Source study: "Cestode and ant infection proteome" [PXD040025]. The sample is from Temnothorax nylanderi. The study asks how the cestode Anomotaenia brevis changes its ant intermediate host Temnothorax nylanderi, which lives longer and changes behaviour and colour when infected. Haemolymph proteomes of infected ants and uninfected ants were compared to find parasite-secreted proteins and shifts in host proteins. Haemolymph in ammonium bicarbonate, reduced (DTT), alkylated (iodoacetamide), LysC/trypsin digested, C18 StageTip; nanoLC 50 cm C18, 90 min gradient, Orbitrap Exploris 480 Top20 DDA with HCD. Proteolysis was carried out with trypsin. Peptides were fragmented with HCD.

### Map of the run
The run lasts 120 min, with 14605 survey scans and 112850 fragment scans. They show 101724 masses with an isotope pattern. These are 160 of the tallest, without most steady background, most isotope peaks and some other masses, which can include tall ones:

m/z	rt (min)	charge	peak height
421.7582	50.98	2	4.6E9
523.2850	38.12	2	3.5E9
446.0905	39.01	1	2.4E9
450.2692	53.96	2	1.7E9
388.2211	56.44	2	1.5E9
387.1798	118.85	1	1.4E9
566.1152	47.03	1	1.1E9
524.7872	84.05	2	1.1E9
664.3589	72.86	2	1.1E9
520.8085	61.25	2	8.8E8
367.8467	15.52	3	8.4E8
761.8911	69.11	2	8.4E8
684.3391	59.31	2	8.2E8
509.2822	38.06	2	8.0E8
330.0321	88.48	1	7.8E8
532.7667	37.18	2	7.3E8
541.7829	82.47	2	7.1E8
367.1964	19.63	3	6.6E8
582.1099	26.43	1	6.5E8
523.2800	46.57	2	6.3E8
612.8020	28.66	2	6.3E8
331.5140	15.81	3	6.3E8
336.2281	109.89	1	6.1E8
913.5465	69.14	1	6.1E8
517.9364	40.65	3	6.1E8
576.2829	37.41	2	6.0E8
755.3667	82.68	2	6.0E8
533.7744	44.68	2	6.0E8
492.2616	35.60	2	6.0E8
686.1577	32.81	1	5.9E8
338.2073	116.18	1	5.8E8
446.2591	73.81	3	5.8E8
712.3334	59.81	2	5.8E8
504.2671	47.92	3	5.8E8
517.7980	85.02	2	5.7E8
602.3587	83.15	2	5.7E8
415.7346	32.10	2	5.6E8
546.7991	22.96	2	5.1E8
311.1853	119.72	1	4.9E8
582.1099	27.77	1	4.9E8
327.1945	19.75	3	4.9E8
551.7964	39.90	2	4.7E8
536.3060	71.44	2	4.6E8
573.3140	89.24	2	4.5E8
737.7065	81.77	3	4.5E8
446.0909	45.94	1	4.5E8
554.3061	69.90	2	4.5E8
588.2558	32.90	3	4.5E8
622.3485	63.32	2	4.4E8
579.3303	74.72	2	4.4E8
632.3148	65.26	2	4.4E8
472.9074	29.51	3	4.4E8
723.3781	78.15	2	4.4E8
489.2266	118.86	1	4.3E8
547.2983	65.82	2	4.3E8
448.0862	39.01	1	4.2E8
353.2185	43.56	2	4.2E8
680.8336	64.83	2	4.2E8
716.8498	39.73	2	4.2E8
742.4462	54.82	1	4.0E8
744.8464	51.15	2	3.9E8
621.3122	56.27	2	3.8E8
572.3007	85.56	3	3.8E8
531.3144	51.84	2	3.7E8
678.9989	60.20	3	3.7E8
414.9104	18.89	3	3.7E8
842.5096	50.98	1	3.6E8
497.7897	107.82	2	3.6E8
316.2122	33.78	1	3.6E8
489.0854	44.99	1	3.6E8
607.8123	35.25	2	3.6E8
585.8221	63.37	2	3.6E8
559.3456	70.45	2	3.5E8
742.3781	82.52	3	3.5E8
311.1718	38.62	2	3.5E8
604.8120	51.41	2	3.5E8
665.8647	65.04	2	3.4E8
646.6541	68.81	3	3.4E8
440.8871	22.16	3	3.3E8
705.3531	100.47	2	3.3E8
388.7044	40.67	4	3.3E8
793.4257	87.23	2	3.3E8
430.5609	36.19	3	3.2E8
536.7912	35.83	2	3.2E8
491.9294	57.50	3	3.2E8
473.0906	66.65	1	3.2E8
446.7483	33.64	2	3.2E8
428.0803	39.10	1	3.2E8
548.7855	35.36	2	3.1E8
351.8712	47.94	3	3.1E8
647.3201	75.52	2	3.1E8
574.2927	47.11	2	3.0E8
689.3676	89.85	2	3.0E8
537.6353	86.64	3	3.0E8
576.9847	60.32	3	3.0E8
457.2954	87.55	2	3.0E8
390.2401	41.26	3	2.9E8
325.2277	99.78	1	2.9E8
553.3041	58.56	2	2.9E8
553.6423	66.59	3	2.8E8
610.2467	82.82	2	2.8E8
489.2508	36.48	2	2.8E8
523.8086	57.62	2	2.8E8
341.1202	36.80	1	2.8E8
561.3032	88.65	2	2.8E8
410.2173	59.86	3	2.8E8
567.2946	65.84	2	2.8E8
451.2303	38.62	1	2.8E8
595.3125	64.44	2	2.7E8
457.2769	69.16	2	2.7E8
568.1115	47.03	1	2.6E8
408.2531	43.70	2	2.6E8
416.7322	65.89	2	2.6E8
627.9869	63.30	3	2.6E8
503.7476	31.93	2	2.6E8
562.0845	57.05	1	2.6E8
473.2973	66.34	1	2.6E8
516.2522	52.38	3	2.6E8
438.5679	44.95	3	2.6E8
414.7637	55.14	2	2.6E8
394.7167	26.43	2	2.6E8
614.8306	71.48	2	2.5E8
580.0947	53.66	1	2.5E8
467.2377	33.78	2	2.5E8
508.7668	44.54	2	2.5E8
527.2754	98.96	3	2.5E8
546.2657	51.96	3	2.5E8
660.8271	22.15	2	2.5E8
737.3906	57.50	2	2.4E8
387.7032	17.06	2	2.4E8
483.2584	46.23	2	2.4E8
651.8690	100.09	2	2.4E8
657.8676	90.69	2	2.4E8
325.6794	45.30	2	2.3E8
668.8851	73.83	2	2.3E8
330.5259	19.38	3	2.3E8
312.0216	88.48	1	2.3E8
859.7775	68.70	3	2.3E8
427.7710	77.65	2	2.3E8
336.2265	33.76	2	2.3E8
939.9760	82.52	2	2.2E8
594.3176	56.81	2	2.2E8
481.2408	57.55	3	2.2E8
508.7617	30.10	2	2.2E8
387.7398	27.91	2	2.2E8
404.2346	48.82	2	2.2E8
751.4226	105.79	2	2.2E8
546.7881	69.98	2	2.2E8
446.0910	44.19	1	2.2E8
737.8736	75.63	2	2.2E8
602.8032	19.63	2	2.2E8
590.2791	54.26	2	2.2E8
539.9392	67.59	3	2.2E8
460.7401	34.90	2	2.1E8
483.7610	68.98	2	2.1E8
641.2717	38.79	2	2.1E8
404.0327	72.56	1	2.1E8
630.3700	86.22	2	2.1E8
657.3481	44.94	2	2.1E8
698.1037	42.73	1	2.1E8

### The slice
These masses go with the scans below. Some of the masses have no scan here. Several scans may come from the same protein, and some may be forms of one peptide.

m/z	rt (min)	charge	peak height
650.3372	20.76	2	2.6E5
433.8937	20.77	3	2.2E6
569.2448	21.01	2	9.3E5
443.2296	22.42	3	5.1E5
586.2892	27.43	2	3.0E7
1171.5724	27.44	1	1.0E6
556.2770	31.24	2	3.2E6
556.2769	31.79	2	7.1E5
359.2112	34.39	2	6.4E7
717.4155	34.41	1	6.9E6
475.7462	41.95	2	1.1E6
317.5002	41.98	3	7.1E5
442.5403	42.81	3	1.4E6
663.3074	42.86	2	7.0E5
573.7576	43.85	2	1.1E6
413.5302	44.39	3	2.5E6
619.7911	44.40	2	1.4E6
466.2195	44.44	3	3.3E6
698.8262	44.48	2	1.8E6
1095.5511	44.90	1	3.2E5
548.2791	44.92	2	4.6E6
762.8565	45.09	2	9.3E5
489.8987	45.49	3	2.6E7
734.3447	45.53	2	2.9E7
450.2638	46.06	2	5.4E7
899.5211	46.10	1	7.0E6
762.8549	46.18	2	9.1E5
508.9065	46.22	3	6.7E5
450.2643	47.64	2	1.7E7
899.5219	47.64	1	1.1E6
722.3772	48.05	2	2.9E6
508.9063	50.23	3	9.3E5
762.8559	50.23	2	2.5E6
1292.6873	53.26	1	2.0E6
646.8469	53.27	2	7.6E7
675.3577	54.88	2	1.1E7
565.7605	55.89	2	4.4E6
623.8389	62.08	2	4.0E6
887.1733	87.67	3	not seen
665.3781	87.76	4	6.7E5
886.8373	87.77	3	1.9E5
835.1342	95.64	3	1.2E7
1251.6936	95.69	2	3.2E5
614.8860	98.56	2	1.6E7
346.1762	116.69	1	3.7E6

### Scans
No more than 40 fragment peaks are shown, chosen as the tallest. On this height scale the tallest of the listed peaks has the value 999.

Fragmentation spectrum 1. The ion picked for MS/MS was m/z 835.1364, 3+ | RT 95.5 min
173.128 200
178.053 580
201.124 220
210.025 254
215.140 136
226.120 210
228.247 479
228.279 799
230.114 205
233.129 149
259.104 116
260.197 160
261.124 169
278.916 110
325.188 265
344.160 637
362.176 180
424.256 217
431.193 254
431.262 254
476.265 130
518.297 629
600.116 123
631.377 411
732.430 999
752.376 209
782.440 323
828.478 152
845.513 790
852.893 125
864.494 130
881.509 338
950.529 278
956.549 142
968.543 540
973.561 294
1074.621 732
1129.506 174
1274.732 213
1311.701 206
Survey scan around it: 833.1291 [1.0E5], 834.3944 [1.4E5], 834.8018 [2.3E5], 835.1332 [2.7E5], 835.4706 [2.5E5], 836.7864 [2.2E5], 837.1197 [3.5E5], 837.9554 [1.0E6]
Explained peaks: 732.430 y7, 845.513 y8, 1074.621 y10, 518.297 y5, 968.543 b9, 631.377 y6, 881.509 b8, 782.440 b7, 973.561 y9, 950.529 b9-H2O, 325.188 int PQV, 431.262 y4, 201.124 int SL, 424.256 int PQVV, 1274.732 y12, 226.120 int PQ, 1311.701 b12-H2O, 230.114 int TQ, 173.128 int SL-CO, 261.124 int PY, 260.197 y2, 828.478 y8-NH3, 233.129 int PY-CO, 956.549 y9-NH3, 215.140 int LT, 476.265 b9-NH3++, 864.494 b8-NH3, 259.104 int SGN
Interpretation: ESLKPQVVSPYTVTQLTLSGNLK at M+1 [firm, 99%]

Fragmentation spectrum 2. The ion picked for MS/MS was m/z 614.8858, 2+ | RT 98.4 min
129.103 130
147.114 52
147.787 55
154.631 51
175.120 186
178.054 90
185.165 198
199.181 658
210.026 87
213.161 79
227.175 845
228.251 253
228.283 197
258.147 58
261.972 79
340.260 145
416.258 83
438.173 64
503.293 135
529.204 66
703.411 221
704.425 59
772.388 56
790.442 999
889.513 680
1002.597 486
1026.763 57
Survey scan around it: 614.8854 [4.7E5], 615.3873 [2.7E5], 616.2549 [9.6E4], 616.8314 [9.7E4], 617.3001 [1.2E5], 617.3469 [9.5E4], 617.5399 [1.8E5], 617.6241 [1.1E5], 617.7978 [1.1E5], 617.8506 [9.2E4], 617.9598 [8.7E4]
Explained peaks: 790.442 y8, 227.175 b2, 889.513 y9, 199.181 a2, 1002.597 y10, 703.411 y7, 185.165 int IV-CO, 175.120 y1, 340.260 b3, 503.293 y5, 416.258 y4, 213.161 int IV, 258.147 int LSG
Interpretation: LLIVSSLSGLAR [firm, 99%]

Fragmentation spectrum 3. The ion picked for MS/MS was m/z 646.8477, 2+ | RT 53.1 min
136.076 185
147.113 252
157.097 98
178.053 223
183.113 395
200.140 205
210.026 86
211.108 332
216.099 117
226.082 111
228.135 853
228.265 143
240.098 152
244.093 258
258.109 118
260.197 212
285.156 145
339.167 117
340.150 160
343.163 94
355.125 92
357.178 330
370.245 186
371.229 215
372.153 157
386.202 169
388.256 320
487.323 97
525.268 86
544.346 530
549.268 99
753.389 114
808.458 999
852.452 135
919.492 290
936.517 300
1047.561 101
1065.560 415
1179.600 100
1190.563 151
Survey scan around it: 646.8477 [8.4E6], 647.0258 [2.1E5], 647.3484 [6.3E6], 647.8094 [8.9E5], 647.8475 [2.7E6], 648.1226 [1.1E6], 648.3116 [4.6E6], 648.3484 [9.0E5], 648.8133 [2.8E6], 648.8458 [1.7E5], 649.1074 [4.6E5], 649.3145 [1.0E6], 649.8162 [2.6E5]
Explained peaks: 808.458 y7, 228.135 b2, 544.346 y5, 1065.560 y9, 211.108 b2-NH3, 357.178 b3, 388.256 y3, 936.517 y8, 919.492 y8-NH3, 244.093 int NE, 147.113 y1, 371.229 y3-NH3, 260.197 y2, 200.140 a2, 370.245 y3-H2O, 136.076 imm Y, 386.202 int TGVQ, 340.150 b3-NH3, 372.153 int NEQ, 240.098 int EQ-H2O, 285.156 int GVQ, 258.109 int EQ, 216.099 int NE-CO, 339.167 b3-H2O, 226.082 int NE-H2O, 1179.600 y10, 157.097 int GV, 487.323 y4
Interpretation: LNEQYTGVQIK [firm, 99%]

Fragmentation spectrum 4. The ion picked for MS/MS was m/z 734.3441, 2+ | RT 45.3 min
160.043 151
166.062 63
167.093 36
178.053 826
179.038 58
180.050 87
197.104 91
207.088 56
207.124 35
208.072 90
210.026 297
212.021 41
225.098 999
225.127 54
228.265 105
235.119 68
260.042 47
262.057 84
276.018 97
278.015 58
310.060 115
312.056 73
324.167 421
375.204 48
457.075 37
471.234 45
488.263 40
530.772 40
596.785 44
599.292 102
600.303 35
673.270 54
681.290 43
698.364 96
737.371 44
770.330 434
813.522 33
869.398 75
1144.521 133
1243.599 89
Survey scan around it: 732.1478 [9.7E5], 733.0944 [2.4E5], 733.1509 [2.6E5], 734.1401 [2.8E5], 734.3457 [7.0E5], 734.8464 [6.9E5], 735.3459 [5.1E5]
Explained peaks: 225.098 b2, 770.330 y8, 324.167 b3, 1144.521 y11, 599.292 b5, 698.364 b6, 197.104 a2, 1243.599 y12, 869.398 y9, 235.119 int PH, 207.088 b2-H2O, 673.270 y7, 375.204 int VFQ, 471.234 b4, 530.772 b10++, 207.124 int PH-CO
Interpretation: SHVFQVPHGAC[Carbamidomethyl]SAA [firm, 99%]

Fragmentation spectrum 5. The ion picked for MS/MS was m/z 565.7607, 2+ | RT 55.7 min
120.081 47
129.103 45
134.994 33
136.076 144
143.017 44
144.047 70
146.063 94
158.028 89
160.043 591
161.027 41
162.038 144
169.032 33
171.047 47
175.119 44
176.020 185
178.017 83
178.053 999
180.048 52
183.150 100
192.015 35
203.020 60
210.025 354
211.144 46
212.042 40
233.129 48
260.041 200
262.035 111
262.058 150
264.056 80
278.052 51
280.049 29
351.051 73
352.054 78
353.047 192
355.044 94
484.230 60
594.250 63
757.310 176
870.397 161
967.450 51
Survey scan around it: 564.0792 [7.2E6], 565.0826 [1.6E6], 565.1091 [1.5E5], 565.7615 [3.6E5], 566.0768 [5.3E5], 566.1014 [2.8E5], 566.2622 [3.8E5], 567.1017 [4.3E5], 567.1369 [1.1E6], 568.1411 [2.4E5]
Explained peaks: 757.310 y5, 870.397 y6, 136.076 imm Y, 594.250 y4, 484.230 y7++, 967.450 y7, 233.129 a2, 175.119 y1
Interpretation: YPLYC[Carbamidomethyl]QMR [good, 90%]

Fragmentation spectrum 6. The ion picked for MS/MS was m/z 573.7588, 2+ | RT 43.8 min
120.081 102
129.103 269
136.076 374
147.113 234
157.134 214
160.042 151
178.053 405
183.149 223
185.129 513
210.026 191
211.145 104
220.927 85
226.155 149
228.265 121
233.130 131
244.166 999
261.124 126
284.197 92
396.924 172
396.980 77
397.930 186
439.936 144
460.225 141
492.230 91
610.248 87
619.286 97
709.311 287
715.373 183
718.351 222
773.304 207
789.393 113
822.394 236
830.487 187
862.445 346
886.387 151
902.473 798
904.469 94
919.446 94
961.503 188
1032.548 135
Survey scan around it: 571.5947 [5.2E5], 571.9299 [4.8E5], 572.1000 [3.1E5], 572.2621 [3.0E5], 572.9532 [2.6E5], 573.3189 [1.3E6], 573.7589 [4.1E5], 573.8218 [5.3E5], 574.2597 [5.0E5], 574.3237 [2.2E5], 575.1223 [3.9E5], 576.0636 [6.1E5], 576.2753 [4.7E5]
Compared with scan 5, the neutral mass is about 16.00 Da heavier. Moved by the same mass, divided by the ion's charge: scan 5's y4 to 610.248, y5 to 773.304, y6 to 886.387, y7++ to 492.230.
Explained peaks: 136.076 imm Y, 709.311 y5-CH4SO, 822.394 y6-CH4SO, 773.304 y5, 886.387 y6, 460.225 y7-CH4SO++, 233.130 a2, 261.124 b2, 919.446 y7-CH4SO, 492.230 y7++, 610.248 y4
Interpretation: YPLYC[Carbamidomethyl]QM[Oxidation]R [good, 90%]
Another precursor seems to contribute: IAVFAERDPK/2 at m/z 573.32, with 147.113 y1, 185.129 b2, 244.166 y2, 284.197 b3, 715.373 y6, 862.445 y7, 902.473 b8, 1032.548 y9

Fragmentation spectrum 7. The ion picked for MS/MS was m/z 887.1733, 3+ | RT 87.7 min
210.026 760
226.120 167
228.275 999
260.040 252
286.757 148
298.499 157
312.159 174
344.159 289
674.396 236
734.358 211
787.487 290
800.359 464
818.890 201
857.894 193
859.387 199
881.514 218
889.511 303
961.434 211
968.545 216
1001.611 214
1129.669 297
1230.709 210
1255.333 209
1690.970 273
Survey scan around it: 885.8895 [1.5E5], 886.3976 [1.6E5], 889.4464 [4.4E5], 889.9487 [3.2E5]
Explained peaks: 889.511 y16++, 1129.669 y10, 787.487 y7, 1690.970 y15, 674.396 y6, 881.514 b8, 968.545 b9, 1001.611 y9, 1230.709 y11, 312.159 b3-H2O
Interpretation: ESLKPQVVSPYTVTQLTLSGNLKR at M+1 [good, 90%]

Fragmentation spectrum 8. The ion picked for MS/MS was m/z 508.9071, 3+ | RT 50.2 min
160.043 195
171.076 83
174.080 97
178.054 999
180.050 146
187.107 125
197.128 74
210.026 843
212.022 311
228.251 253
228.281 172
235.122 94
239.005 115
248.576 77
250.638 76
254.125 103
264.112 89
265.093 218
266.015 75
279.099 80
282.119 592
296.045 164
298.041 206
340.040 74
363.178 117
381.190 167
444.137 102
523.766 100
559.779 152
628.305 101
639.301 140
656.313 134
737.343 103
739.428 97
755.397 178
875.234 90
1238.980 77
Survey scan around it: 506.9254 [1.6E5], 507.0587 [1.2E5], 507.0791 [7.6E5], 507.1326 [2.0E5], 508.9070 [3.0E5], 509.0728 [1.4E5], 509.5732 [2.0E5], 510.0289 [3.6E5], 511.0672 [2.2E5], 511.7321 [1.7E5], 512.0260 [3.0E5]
Explained peaks: 282.119 b2, 755.397 b6, 381.190 b3, 639.301 b11++, 656.313 b5, 363.178 b3-H2O, 254.125 a2, 523.766 b9++, 264.112 b2-H2O
Interpretation: SH[Carbamidomethyl]VFQVPHGAC[Carbamidomethyl]SAA [speculative, 25%] / [Carbamidomethyl]-SHVFQVPHGAC[Carbamidomethyl]SAA [speculative, 15%] / anything else [tentative, 60%]

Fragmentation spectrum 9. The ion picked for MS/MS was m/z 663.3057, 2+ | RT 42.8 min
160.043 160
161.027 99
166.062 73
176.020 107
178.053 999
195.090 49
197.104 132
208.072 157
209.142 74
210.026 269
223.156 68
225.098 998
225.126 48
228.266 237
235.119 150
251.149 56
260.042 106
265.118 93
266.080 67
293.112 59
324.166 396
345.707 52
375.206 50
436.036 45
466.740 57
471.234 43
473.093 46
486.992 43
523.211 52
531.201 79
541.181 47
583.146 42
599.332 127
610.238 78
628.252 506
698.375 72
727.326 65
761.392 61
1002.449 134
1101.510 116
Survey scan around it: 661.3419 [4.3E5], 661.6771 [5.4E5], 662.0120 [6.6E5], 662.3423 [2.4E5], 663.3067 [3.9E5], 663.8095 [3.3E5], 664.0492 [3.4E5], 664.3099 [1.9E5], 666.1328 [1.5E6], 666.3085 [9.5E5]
Relative to scan 4, this peptide measures about 142.08 Da lighter. Shared peaks include scan 4's b2, b3 and b4. Moved by the same mass: that scan's y7 to 531.201 (y5 here), y8 to 628.252 (y6 here), y9 to 727.326 (y7 here), y11 to 1002.449 (y9 here), y12 to 1101.510 (y10 here).
Explained peaks: 225.098 b2, 628.252 y6, 324.166 b3, 235.119 int PH, 1002.449 y9, 197.104 a2, 1101.510 y10, 531.201 y5, 610.238 y6-H2O, 266.080 y2, 727.326 y7, 466.740 b8++, 523.211 int PHGAC[Carbamidomethyl], 375.206 int VFQ, 195.090 int HG, 471.234 b4
Interpretation: SHVFQVPHGAC[Carbamidomethyl]S [firm, 99%]

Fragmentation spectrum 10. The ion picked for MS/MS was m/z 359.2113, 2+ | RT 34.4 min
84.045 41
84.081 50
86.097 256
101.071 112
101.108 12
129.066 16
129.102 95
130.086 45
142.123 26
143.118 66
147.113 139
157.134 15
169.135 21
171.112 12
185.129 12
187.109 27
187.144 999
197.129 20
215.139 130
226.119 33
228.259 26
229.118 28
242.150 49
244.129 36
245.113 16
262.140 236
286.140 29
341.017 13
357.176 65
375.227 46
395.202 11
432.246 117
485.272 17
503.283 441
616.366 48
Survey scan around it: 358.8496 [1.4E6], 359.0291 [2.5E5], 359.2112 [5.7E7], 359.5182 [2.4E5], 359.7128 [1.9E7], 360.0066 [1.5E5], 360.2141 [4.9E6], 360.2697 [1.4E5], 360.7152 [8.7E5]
Explained peaks: 187.144 a2, 503.283 y5, 86.097 imm L/I, 262.140 y2, 147.113 y1, 215.139 b2, 432.246 y4, 101.071 int AG-CO, 129.102 y1-H2O, 143.118 int GL-CO, 357.176 int AGLD, 84.081 imm K-NH3, 242.150 int LAG, 616.366 y6, 375.227 y3, 130.086 y1-NH3, 244.129 y2-H2O, 286.140 int GLD, 229.118 int LD, 197.129 b2-H2O, 485.272 y5-H2O, 129.066 int AG, 245.113 y2-NH3, 157.134 int LA-CO, 101.108 imm K, 185.129 int LA, 171.112 int GL
Interpretation: TLAGLDK [firm, 99%]

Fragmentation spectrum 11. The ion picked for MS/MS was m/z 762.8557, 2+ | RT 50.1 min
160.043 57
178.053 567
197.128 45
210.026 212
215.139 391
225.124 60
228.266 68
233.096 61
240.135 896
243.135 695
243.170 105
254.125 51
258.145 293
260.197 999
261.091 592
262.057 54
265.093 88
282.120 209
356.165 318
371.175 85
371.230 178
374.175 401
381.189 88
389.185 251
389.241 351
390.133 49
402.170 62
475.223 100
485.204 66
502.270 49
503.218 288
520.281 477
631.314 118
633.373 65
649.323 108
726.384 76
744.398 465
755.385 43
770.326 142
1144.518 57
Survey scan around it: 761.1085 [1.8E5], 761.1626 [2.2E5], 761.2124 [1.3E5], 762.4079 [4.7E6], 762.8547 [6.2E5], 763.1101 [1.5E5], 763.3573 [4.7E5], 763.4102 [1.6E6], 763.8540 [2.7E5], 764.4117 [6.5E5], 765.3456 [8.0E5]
Explained peaks: none made
Interpretation: no confident match

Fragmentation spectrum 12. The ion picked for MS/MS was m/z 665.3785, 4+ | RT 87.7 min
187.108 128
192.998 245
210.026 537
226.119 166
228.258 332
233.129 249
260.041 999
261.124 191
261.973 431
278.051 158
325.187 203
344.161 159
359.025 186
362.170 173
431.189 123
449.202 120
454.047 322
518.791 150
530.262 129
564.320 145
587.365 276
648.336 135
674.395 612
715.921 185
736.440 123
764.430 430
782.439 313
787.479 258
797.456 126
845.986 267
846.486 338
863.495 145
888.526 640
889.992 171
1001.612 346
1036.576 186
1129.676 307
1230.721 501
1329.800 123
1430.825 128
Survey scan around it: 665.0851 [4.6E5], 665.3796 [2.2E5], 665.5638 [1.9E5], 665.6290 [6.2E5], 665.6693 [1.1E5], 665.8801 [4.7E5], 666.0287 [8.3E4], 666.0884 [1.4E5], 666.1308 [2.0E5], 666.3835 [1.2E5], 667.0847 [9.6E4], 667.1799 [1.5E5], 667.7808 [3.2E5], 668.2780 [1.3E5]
Explained peaks: 888.526 y8, 674.395 y6, 1230.721 y11, 764.430 b7-H2O, 1001.612 y9, 846.486 y15++ 13C, 782.439 b7, 1129.676 y10, 587.365 y5, 845.986 y15++, 787.479 y7, 233.129 int PY-CO, 325.187 int PQV, 261.124 int PY, 1036.576 b19++, 715.921 y13++, 362.170 int PYT, 226.119 int PQ, 344.161 int PYT-H2O, 863.495 b8-H2O, 564.320 y15+++, 187.108 int VS, 1430.825 y13, 797.456 y14++, 1329.800 y12, 449.202 int SPYT
Interpretation: ESLKPQVVSPYTVTQLTLSGNLKR [firm, 99%]

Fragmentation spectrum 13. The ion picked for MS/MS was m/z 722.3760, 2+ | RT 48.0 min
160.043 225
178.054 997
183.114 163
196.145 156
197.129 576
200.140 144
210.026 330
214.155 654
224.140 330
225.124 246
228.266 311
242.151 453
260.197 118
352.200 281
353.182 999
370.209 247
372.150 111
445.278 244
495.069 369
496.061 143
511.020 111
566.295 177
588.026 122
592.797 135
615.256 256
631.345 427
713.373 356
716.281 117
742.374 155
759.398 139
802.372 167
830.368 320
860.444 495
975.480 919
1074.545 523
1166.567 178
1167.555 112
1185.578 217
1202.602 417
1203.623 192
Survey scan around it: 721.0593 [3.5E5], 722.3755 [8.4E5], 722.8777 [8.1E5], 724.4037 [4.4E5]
Explained peaks: 353.182 b3-NH3, 975.480 y9, 214.155 a2, 1074.545 y10, 860.444 y8, 242.151 b2, 631.345 y6, 1202.602 y11, 713.373 precursor-H2O++, 224.140 b2-H2O, 352.200 b3-H2O, 370.209 b3, 225.124 b2-NH3, 445.278 y4, 1185.578 y11-NH3, 566.295 b5-H2O, 742.374 y7-NH3, 759.398 y7, 592.797 y11-H2O++, 260.197 y2, 372.150 int GENA
Interpretation: QLQVDTQGENAIK [firm, 99%]

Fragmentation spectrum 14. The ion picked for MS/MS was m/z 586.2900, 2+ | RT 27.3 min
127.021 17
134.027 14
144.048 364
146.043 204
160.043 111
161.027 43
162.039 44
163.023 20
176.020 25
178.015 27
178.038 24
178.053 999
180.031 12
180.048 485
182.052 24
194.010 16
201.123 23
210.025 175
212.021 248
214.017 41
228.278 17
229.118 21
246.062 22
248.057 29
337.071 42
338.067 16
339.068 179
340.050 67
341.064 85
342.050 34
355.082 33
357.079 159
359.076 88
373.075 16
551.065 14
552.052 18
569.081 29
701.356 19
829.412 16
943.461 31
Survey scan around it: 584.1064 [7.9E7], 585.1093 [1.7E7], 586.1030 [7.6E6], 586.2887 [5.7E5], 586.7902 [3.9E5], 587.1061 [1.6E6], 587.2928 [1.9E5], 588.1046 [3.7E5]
Explained peaks: 943.461 y9, 201.123 a2, 229.118 b2, 701.356 y6, 829.412 y8
Interpretation: VENGANPDLSR [good, 90%]

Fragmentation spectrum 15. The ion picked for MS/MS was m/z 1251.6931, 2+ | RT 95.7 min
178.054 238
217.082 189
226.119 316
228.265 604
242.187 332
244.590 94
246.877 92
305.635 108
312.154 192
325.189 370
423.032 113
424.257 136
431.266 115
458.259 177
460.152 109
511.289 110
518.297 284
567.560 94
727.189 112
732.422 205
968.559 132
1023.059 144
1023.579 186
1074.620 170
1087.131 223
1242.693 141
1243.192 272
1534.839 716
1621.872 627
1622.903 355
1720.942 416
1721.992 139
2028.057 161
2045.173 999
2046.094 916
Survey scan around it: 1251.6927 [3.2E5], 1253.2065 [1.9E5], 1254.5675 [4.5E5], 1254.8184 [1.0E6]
Explained peaks: 1534.839 y14, 1621.872 y15, 1720.942 y16, 325.189 int PQV, 242.187 y2-H2O, 226.119 int PQ, 518.297 y5, 1243.192 precursor-NH3++, 1087.131 y20++, 732.422 y7, 312.154 b3-H2O, 217.082 b2, 458.259 b4, 1074.620 y10, 1023.059 y19++, 1242.693 precursor-H2O++, 424.257 int PQVV, 968.559 b9, 431.266 y4, 511.289 int PQVVS
Interpretation: ESLKPQVVSPYTVTQLTLSGNLK [good, 90%]

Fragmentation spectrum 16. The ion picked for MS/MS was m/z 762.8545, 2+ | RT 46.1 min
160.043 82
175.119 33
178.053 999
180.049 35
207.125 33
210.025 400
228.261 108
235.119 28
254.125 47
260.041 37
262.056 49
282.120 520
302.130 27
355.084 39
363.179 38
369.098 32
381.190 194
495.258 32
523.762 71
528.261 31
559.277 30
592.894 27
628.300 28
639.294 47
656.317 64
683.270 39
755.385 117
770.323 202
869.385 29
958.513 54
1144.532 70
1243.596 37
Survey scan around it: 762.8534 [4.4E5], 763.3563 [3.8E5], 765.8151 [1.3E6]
Compared with scan 4, the neutral mass is about 57.02 Da heavier. The peaks in common include scan 4's y8, y9, y11 and y12. Shifted by that mass: that scan's b2 to 282.120, b3 to 381.190, b4 to 528.261, b5 to 656.317, b6 to 755.385.
Explained peaks: 282.120 b2, 770.323 y8, 381.190 b3, 755.385 b6, 523.762 b9++, 1144.532 y11, 656.317 b5, 254.125 a2, 639.294 b11++, 363.179 b3-H2O, 1243.596 y12, 207.125 int PH-CO, 495.258 b8++, 528.261 b4, 559.277 b10++, 869.385 y9, 235.119 int PH
Interpretation: SH[Carbamidomethyl]VFQVPHGAC[Carbamidomethyl]SAA [fair, 65%] / [Carbamidomethyl]-SHVFQVPHGAC[Carbamidomethyl]SAA [speculative, 10%] / anything else [speculative, 25%]

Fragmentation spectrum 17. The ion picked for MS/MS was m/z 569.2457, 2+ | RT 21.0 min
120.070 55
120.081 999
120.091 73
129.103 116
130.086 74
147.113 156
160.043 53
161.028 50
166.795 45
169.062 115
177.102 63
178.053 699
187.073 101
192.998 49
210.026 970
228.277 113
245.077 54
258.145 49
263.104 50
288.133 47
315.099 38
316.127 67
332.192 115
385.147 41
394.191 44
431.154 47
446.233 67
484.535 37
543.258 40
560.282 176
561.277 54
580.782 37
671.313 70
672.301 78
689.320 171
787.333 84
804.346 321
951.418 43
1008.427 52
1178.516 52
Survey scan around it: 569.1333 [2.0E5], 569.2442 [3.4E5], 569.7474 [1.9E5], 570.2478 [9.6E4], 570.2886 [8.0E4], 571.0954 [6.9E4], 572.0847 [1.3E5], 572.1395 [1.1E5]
Explained peaks: 120.081 imm F, 804.346 y7, 560.282 y5, 689.320 y6, 147.113 y1, 129.103 y1-H2O, 332.192 y3, 169.062 b2-H2O, 187.073 b2, 787.333 y7-NH3, 672.301 y6-NH3, 130.086 y1-NH3, 671.313 y6-H2O, 446.233 y4, 316.127 b3-H2O, 245.077 int DE, 1008.427 y9, 263.104 int FD, 258.145 y2-NH3, 431.154 b4-H2O, 951.418 y8, 543.258 y5-NH3
Interpretation: EGFDENNGQK [firm, 99%]

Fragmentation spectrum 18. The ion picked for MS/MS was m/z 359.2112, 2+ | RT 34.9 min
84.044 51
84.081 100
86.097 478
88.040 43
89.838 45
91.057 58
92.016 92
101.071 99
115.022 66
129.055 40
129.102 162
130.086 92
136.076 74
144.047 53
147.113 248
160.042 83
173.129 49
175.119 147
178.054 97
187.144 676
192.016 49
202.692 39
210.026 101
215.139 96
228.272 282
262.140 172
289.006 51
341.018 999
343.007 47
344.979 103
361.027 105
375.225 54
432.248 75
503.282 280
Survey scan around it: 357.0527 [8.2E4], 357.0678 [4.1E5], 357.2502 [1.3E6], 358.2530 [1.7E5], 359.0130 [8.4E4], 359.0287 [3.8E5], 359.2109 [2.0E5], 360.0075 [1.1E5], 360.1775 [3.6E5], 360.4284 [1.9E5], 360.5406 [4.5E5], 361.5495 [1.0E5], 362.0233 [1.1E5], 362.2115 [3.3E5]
The same precursor as scan 10. The peaks in common include scan 10's b2, y1, y2, y3, y4 and y5.
Explained peaks: 187.144 a2, 86.097 imm L/I, 503.282 y5, 147.113 y1, 262.140 y2, 129.102 y1-H2O, 84.081 imm K-NH3, 215.139 b2, 130.086 y1-NH3, 432.248 y4, 375.225 y3, 88.040 imm D
Interpretation: TLAGLDK [firm, 99%]

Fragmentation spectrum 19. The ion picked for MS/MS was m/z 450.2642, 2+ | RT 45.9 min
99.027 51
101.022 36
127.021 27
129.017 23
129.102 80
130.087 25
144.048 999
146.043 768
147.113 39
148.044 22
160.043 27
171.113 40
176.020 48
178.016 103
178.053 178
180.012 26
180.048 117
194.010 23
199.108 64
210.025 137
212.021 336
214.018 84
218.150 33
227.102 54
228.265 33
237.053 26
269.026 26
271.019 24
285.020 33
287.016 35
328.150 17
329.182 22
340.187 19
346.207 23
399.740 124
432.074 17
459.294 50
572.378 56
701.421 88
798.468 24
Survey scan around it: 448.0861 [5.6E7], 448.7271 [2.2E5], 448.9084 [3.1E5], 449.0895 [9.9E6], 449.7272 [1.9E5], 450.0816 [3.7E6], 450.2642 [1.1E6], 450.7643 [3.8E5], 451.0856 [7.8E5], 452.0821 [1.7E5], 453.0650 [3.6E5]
Explained peaks: 399.740 y7++, 701.421 y6, 129.102 y1-H2O, 199.108 b2, 572.378 y5, 459.294 y4, 171.113 a2, 147.113 y1, 218.150 y2, 130.087 y1-NH3, 798.468 y7, 346.207 y3, 329.182 y3-NH3, 328.150 b3
Interpretation: TPEILQAK [firm, 99%]

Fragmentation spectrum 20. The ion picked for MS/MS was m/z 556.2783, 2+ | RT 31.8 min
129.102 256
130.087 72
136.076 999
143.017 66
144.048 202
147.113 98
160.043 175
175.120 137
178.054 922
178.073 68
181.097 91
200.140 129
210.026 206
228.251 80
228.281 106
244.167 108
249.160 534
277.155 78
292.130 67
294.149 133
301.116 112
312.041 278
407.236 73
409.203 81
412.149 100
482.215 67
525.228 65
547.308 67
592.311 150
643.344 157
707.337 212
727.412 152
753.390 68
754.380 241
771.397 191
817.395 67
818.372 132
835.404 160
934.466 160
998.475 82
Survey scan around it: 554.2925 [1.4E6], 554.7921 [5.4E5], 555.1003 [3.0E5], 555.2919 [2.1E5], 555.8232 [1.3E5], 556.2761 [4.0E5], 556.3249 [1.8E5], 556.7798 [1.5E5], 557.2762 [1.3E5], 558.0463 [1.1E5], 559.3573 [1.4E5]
Explained peaks: 136.076 imm Y, 249.160 a2, 129.102 y1-H2O, 707.337 y6, 771.397 y7-CH4SO, 934.466 y8-CH4SO, 835.404 y7, 643.344 y6-CH4SO, 592.311 y5, 294.149 y2, 818.372 y7-NH3, 301.116 int QN[Deamidated]G, 147.113 y1, 998.475 y8, 277.155 b2, 407.236 y3, 130.087 y1-NH3
Interpretation: IYQN[Deamidated]GQLM[Oxidation]K [firm, 99%]

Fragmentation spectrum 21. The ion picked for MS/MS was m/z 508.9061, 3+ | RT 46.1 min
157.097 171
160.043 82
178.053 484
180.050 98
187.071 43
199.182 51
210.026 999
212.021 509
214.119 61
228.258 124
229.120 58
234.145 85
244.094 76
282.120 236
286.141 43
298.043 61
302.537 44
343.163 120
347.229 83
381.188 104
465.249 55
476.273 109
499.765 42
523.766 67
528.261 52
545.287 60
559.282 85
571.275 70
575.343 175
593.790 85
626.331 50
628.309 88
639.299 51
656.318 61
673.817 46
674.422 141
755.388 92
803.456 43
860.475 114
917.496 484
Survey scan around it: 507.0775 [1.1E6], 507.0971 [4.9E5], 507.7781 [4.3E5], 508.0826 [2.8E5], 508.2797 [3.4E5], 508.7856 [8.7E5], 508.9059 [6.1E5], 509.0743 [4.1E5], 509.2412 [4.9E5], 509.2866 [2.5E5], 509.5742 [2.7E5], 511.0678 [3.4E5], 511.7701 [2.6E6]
Explained peaks: 282.120 b2, 381.188 b3, 755.388 b6, 559.282 b10++, 523.766 b9++, 656.318 b5, 528.261 b4, 639.299 b11++, 673.817 b12-H2O++
Interpretation: SH[Carbamidomethyl]VFQVPHGAC[Carbamidomethyl]SAA [speculative, 25%] / [Carbamidomethyl]-SHVFQVPHGAC[Carbamidomethyl]SAA [speculative, 10%] / anything else [fair, 65%]

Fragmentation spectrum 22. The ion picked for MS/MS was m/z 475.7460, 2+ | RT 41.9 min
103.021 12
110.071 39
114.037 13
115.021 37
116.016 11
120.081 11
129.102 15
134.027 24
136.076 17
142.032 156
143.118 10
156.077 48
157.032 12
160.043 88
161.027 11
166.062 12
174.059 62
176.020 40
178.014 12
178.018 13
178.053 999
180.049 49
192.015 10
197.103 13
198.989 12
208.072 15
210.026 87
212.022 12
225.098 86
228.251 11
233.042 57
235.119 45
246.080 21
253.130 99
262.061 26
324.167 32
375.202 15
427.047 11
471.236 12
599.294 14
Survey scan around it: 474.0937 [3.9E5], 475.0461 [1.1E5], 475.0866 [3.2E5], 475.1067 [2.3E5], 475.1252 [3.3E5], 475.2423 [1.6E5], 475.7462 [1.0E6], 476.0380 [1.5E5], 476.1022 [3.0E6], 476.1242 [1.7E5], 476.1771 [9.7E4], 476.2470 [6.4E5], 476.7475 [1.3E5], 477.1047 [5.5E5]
Relative to scan 9, the neutral mass is about 375.12 Da lighter. Recurring here: scan 9's b2, b3 and b4. Shifted by that mass: that scan's y5 to 156.077 (y1 here), y6 to 253.130 (y2 here).
Explained peaks: 253.130 y2, 225.098 b2, 156.077 y1, 235.119 y2-H2O, 110.071 imm H, 324.167 b3, 599.294 b5, 197.103 a2, 471.236 b4, 120.081 imm F
Interpretation: SHVFQVPH [firm, 99%]

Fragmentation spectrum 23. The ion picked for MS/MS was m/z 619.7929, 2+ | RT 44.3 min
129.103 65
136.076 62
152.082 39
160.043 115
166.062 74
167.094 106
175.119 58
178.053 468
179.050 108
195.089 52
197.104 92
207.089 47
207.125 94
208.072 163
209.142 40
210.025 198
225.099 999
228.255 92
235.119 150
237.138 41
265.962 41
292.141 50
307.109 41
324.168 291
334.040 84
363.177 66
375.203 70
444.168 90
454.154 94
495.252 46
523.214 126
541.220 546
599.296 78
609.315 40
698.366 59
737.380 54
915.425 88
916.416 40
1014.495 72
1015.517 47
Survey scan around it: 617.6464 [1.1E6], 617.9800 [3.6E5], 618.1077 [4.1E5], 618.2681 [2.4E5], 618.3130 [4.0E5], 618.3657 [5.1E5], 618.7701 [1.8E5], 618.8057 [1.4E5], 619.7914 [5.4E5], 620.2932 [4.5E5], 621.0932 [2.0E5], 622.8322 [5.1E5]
Against scan 9, this peptide measures about 87.03 Da lighter. Shared peaks include scan 9's b2 and b3. Moved by the same mass: scan 9's y2 to 179.050 (y1 here), y5 to 444.168 (y4 here), y6 to 541.220 (y5 here), y9 to 915.425 (y8 here), y10 to 1014.495 (y9 here).
Explained peaks: 225.099 b2, 541.220 y5, 324.168 b3, 235.119 int PH, 179.050 y1, 167.094 int HG-CO, 207.125 int PH-CO, 197.104 a2, 444.168 y4, 915.425 y8, 599.296 b5, 1014.495 y9, 375.203 int VFQ, 363.177 int PHGA, 698.366 b6, 195.089 int HG, 292.141 int PHG, 207.089 b2-H2O, 495.252 b9++, 237.138 int HV, 307.109 y3, 209.142 int HV-CO
Interpretation: SHVFQVPHGAC[Carbamidomethyl] [firm, 99%]

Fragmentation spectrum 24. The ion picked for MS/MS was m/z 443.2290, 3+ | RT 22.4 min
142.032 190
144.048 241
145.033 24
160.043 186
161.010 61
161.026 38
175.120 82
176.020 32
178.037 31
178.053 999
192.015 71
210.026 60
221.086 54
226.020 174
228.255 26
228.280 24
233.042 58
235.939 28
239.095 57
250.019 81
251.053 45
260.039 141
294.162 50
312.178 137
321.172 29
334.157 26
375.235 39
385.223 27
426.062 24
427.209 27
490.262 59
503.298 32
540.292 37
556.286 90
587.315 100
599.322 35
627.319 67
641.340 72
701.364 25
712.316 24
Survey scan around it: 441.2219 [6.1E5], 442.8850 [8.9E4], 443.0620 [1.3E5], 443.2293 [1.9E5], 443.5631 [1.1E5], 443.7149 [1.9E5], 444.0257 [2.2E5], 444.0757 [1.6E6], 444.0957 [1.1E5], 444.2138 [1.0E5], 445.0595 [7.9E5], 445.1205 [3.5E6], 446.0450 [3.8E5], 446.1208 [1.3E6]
Explained peaks: 587.315 y5, 556.286 b5, 175.120 y1, 627.319 b6, 490.262 y4, 294.162 y5++, 375.235 y3, 385.223 b3, 701.364 y6
Interpretation: RVENGANPDLSR [good, 90%]

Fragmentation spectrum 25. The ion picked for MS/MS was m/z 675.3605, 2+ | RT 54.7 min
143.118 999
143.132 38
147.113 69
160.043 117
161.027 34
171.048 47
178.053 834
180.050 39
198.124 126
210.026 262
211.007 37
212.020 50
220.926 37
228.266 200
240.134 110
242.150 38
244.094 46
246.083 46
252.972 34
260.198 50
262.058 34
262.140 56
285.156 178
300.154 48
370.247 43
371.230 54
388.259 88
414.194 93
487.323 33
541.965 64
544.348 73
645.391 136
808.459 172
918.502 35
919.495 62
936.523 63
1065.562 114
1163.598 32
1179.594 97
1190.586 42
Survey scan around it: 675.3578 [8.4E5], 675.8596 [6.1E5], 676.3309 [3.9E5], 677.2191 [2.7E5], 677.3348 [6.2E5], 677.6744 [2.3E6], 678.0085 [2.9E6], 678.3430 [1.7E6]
Against scan 3, the neutral mass is about 57.03 Da heavier. Shared peaks include that scan's y2, y3, y4, y5, y7, y8, y9 and y10. Moved by the same mass: that scan's b2 to 285.156, b3 to 414.194.
Explained peaks: 143.118 a1, 285.156 b2, 808.459 y7, 645.391 y6, 1065.562 y9, 1179.594 y10, 414.194 b3, 388.259 y3, 544.348 y5, 147.113 y1, 936.523 y8, 919.495 y8-NH3, 371.230 y3-NH3, 260.198 y2, 244.094 int NE, 370.247 y3-H2O, 242.150 int QI, 918.502 y8-H2O, 487.323 y4
Interpretation: [Carbamidomethyl]-LNEQYTGVQIK [good, 90%]

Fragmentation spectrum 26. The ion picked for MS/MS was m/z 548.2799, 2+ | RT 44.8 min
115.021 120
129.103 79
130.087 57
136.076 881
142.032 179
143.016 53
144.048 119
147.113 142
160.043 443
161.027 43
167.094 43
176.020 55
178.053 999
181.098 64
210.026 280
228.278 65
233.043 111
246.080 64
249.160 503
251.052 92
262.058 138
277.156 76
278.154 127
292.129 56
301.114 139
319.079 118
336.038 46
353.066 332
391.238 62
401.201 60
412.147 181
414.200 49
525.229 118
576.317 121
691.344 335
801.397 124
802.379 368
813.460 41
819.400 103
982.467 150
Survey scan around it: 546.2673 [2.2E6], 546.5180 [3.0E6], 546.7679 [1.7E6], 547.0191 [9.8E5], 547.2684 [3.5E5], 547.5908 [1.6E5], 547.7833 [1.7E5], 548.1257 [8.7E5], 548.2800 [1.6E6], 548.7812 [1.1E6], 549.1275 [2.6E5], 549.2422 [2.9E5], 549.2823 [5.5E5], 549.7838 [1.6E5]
Compared with scan 20, the neutral mass is about 16.00 Da lighter. Recurring here: scan 20's b2 and y1. Shifted by that mass: scan 20's y2 to 278.154, y3 to 391.238, y5 to 576.317, y6 to 691.344, y7 to 819.400.
Explained peaks: 136.076 imm Y, 249.160 a2, 802.379 y7-NH3, 691.344 y6, 982.467 y8, 147.113 y1, 301.114 int QN[Deamidated]G, 278.154 y2, 576.317 y5, 819.400 y7, 129.103 y1-H2O, 277.156 b2, 391.238 y3, 130.087 y1-NH3, 292.129 int YQ, 414.200 int N[Deamidated]GQL
Interpretation: IYQN[Deamidated]GQLMK [firm, 99%]

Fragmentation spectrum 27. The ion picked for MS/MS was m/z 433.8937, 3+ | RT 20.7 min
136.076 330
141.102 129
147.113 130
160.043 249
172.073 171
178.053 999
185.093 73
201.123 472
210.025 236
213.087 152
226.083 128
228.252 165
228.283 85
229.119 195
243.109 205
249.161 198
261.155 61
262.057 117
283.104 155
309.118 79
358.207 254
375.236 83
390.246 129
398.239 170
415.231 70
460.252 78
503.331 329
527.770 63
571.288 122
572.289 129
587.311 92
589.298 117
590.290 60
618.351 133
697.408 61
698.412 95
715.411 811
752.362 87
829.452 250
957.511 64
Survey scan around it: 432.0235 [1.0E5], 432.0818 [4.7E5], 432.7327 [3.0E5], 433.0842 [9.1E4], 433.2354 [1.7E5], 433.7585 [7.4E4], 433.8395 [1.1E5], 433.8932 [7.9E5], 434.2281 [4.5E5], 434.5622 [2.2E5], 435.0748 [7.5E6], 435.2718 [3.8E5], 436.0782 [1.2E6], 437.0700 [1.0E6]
Compared with scan 14, this peptide measures about 128.09 Da heavier. Shared peaks include scan 14's b2. Moved by the same mass: that scan's y6 to 829.452 (y7 here), y8 to 957.511 (y9 here).
Explained peaks: 715.411 y6, 201.123 a2, 503.331 y4, 358.207 y6++, 829.452 y7, 243.109 int NGA, 229.119 b2, 618.351 y5, 147.113 y1, 390.246 y3, 415.231 y7++, 957.511 y9, 527.770 y10-NH3++, 697.408 y6-H2O
Interpretation: VENGANPDLSRK [firm, 99%]

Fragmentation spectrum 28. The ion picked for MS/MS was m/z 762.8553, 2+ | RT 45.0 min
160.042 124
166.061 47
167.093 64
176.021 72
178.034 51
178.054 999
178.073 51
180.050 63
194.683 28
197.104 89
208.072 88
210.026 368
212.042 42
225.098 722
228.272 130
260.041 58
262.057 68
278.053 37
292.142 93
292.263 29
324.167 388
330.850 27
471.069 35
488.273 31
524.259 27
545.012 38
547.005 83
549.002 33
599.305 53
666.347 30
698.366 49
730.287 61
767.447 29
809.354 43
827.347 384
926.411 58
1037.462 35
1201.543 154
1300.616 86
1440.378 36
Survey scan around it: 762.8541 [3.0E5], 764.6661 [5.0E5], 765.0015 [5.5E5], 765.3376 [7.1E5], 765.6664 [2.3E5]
Explained peaks: 225.098 b2, 324.167 b3, 827.347 y8, 1201.543 y11, 292.142 int PH[Carbamidomethyl], 197.104 a2, 1300.616 y12, 730.287 y7, 926.411 y9, 599.305 b5, 698.366 b6, 1037.462 y10-NH3
Interpretation: SHVFQVPH[Carbamidomethyl]GAC[Carbamidomethyl]SAA [speculative, 35%] / anything else [fair, 65%]

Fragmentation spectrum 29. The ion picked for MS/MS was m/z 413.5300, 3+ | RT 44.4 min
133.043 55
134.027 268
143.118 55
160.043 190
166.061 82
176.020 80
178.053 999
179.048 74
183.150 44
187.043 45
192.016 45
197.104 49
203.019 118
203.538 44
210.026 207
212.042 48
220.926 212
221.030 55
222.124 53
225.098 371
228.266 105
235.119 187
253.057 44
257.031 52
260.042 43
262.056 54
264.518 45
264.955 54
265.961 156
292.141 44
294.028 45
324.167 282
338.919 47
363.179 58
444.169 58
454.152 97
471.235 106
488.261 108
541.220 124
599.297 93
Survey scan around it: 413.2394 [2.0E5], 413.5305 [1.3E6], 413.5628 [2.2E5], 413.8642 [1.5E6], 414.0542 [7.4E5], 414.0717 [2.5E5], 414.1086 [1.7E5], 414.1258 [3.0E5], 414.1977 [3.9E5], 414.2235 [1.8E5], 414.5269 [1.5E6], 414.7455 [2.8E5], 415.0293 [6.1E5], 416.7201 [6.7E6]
The same neutral mass as scan 23, at another charge and at about the same time. Recurring here: that scan's b2, b3, b5, y1, y4 and y5.
Explained peaks: 225.098 b2, 324.167 b3, 541.220 y5, 471.235 b4, 599.297 b5, 179.048 y1, 444.169 y4, 363.179 int PHGA, 133.043 imm C(cam), 197.104 a2, 292.141 int PHG
Interpretation: SHVFQVPHGAC[Carbamidomethyl] [firm, 99%]

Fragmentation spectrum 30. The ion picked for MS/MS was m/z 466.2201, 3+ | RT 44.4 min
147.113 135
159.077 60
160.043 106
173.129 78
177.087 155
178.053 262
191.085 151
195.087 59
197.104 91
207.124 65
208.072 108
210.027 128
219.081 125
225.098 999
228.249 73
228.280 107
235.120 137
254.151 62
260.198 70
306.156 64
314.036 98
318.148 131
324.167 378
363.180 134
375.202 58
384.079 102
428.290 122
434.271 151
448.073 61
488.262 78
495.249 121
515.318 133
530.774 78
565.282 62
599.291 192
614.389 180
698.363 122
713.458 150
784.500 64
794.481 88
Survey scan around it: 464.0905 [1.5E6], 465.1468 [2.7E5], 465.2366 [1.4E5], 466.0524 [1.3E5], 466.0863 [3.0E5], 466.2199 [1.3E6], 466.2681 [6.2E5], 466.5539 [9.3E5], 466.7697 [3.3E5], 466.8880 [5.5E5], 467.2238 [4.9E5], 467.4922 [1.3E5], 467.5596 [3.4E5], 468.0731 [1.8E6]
Against scan 4, this peptide measures about 71.04 Da lighter. The peaks in common include that scan's b2, b3, b5, b6 and b10++.
Explained peaks: 225.098 b2, 324.167 b3, 599.291 b5, 177.087 y2, 235.120 int PH, 363.180 int PHGA, 698.363 b6, 495.249 b9++, 197.104 a2, 530.774 b10++, 207.124 int PH-CO, 306.156 b3-H2O, 159.077 y2-H2O, 195.087 int HG, 375.202 int VFQ
Interpretation: SHVFQVPHGAC[Carbamidomethyl]SA [firm, 99%]

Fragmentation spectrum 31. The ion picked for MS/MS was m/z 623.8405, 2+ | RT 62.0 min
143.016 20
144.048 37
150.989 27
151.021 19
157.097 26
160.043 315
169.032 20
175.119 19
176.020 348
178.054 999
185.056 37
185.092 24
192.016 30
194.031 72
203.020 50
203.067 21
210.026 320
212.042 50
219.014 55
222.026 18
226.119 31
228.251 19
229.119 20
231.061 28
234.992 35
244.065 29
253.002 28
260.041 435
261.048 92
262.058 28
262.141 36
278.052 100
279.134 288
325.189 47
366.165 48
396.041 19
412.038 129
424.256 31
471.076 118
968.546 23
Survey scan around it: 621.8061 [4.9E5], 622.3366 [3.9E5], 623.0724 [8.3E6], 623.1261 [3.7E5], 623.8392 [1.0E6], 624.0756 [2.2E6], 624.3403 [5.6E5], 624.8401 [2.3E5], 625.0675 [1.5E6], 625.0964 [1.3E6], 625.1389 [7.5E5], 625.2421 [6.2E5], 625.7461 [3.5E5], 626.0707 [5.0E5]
Explained peaks: none made
Interpretation: no peptide assigned

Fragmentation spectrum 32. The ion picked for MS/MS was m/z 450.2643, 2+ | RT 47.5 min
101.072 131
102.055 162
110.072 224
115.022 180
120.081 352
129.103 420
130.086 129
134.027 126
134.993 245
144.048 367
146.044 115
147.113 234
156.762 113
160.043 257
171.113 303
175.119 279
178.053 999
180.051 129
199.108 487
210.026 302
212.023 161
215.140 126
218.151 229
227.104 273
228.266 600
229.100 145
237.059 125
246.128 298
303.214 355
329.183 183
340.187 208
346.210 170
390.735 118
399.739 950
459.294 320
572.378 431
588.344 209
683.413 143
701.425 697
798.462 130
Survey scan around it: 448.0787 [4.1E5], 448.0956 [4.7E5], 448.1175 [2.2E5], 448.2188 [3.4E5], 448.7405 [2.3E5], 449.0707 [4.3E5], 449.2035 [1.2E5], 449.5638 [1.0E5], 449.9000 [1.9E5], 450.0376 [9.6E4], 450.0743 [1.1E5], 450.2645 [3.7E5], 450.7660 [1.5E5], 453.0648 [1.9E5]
Same precursor as scan 19, but 2 min later. Shared peaks include scan 19's b2, y1, y2, y3, y4, y5, y6 and y7++.
Explained peaks: 399.739 y7++, 701.425 y6, 199.108 b2, 572.378 y5, 129.103 y1-H2O, 459.294 y4, 171.113 a2, 147.113 y1, 218.151 y2, 340.187 int PEI, 329.183 y3-NH3, 346.210 y3, 102.055 imm E, 683.413 y6-H2O, 101.072 imm Q, 130.086 y1-NH3, 390.735 y7-H2O++
Interpretation: TPEILQAK [firm, 99%]

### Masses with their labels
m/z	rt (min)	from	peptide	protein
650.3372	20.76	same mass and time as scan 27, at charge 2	VENGANPDLSRK	Vitellogenin (A0A4S2JB42)
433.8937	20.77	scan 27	VENGANPDLSRK	Vitellogenin (A0A4S2JB42)
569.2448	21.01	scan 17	EGFDENNGQK	Vitellogenin (A0A4S2JB42)
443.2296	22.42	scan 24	RVENGANPDLSR	Vitellogenin (A0A4S2JB42)
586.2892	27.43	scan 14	VENGANPDLSR	Vitellogenin (A0A4S2JB42)
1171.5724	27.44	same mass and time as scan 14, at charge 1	VENGANPDLSR	Vitellogenin (A0A4S2JB42)
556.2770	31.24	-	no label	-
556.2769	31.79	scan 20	IYQN[Deamidated]GQLM[Oxidation]K	Vitellogenin (A0A4S2JB42)
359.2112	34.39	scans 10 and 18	TLAGLDK	Vitellogenin (A0A4S2JB42)
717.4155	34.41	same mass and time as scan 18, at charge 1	TLAGLDK	Vitellogenin (A0A4S2JB42)
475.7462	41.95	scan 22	SHVFQVPH	Vitellogenin (A0A4S2JB42)
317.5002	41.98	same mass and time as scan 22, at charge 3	SHVFQVPH	Vitellogenin (A0A4S2JB42)
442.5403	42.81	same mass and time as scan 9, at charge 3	SHVFQVPHGAC[Carbamidomethyl]S	Vitellogenin (A0A4S2JB42)
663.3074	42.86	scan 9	SHVFQVPHGAC[Carbamidomethyl]S	Vitellogenin (A0A4S2JB42)
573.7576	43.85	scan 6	YPLYC[Carbamidomethyl]QM[Oxidation]R	Vitellogenin (A0A4S2JB42)
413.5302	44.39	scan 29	SHVFQVPHGAC[Carbamidomethyl]	Vitellogenin (A0A4S2JB42)
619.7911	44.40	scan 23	SHVFQVPHGAC[Carbamidomethyl]	Vitellogenin (A0A4S2JB42)
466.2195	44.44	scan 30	SHVFQVPHGAC[Carbamidomethyl]SA	Vitellogenin (A0A4S2JB42)
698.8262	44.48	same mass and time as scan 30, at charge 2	SHVFQVPHGAC[Carbamidomethyl]SA	Vitellogenin (A0A4S2JB42)
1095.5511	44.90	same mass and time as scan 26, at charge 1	IYQN[Deamidated]GQLMK	Vitellogenin (A0A4S2JB42)
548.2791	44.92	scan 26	IYQN[Deamidated]GQLMK	Vitellogenin (A0A4S2JB42)
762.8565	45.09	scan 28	SHVFQVPH[Carbamidomethyl]GAC[Carbamidomethyl]SAA (only a guess)	Vitellogenin (A0A4S2JB42), if the peptide is right
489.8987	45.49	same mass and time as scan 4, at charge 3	SHVFQVPHGAC[Carbamidomethyl]SAA	Vitellogenin (A0A4S2JB42)
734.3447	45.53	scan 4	SHVFQVPHGAC[Carbamidomethyl]SAA	Vitellogenin (A0A4S2JB42)
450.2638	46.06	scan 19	TPEILQAK	Vitellogenin (A0A4S2JB42)
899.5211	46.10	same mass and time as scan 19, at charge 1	TPEILQAK	Vitellogenin (A0A4S2JB42)
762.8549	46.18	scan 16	SH[Carbamidomethyl]VFQVPHGAC[Carbamidomethyl]SAA (uncertain)	Vitellogenin (A0A4S2JB42), if the peptide is right
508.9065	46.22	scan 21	SH[Carbamidomethyl]VFQVPHGAC[Carbamidomethyl]SAA (only a guess)	Vitellogenin (A0A4S2JB42), if the peptide is right
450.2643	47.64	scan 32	TPEILQAK	Vitellogenin (A0A4S2JB42)
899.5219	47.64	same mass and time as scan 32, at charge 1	TPEILQAK	Vitellogenin (A0A4S2JB42)
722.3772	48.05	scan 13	QLQVDTQGENAIK	Vitellogenin (A0A4S2JB42)
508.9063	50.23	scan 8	SH[Carbamidomethyl]VFQVPHGAC[Carbamidomethyl]SAA (only a guess)	Vitellogenin (A0A4S2JB42), if the peptide is right
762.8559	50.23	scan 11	no label	-
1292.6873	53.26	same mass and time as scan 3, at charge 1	LNEQYTGVQIK	Vitellogenin (A0A4S2JB42)
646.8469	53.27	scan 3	LNEQYTGVQIK	Vitellogenin (A0A4S2JB42)
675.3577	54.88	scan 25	[Carbamidomethyl]-LNEQYTGVQIK	Vitellogenin (A0A4S2JB42)
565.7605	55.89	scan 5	YPLYC[Carbamidomethyl]QMR	Vitellogenin (A0A4S2JB42)
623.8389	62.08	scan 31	no label	-
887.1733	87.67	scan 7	ESLKPQVVSPYTVTQLTLSGNLKR at M+1	Vitellogenin (A0A4S2JB42)
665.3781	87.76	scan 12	ESLKPQVVSPYTVTQLTLSGNLKR	Vitellogenin (A0A4S2JB42)
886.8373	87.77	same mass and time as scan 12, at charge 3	ESLKPQVVSPYTVTQLTLSGNLKR	Vitellogenin (A0A4S2JB42)
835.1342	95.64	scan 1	ESLKPQVVSPYTVTQLTLSGNLK at M+1	Vitellogenin (A0A4S2JB42)
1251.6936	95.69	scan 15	ESLKPQVVSPYTVTQLTLSGNLK	Vitellogenin (A0A4S2JB42)
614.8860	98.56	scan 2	LLIVSSLSGLAR	Vitellogenin (A0A4S2JB42)
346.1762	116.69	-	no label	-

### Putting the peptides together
- Scans 1, 2, 3, 4, 5, 6, 7, 9, 10, 12, 13, 14, 15, 17, 18, 19, 20, 22, 23, 24, 25, 26, 27, 29, 30 and 32: 18 peptides of Vitellogenin (DBV15_01195, A0A4S2JB42, Temnothorax longispinosus). These scans cover residues 1250-1257, 1267-1279, 1284-1297, 1299-1316, 1325-1332, 1402-1414, 1492-1524, 1874-1883 and 1919-1930 of its 4541 residues. Scans 8, 16, 21 and 28 may belong here too.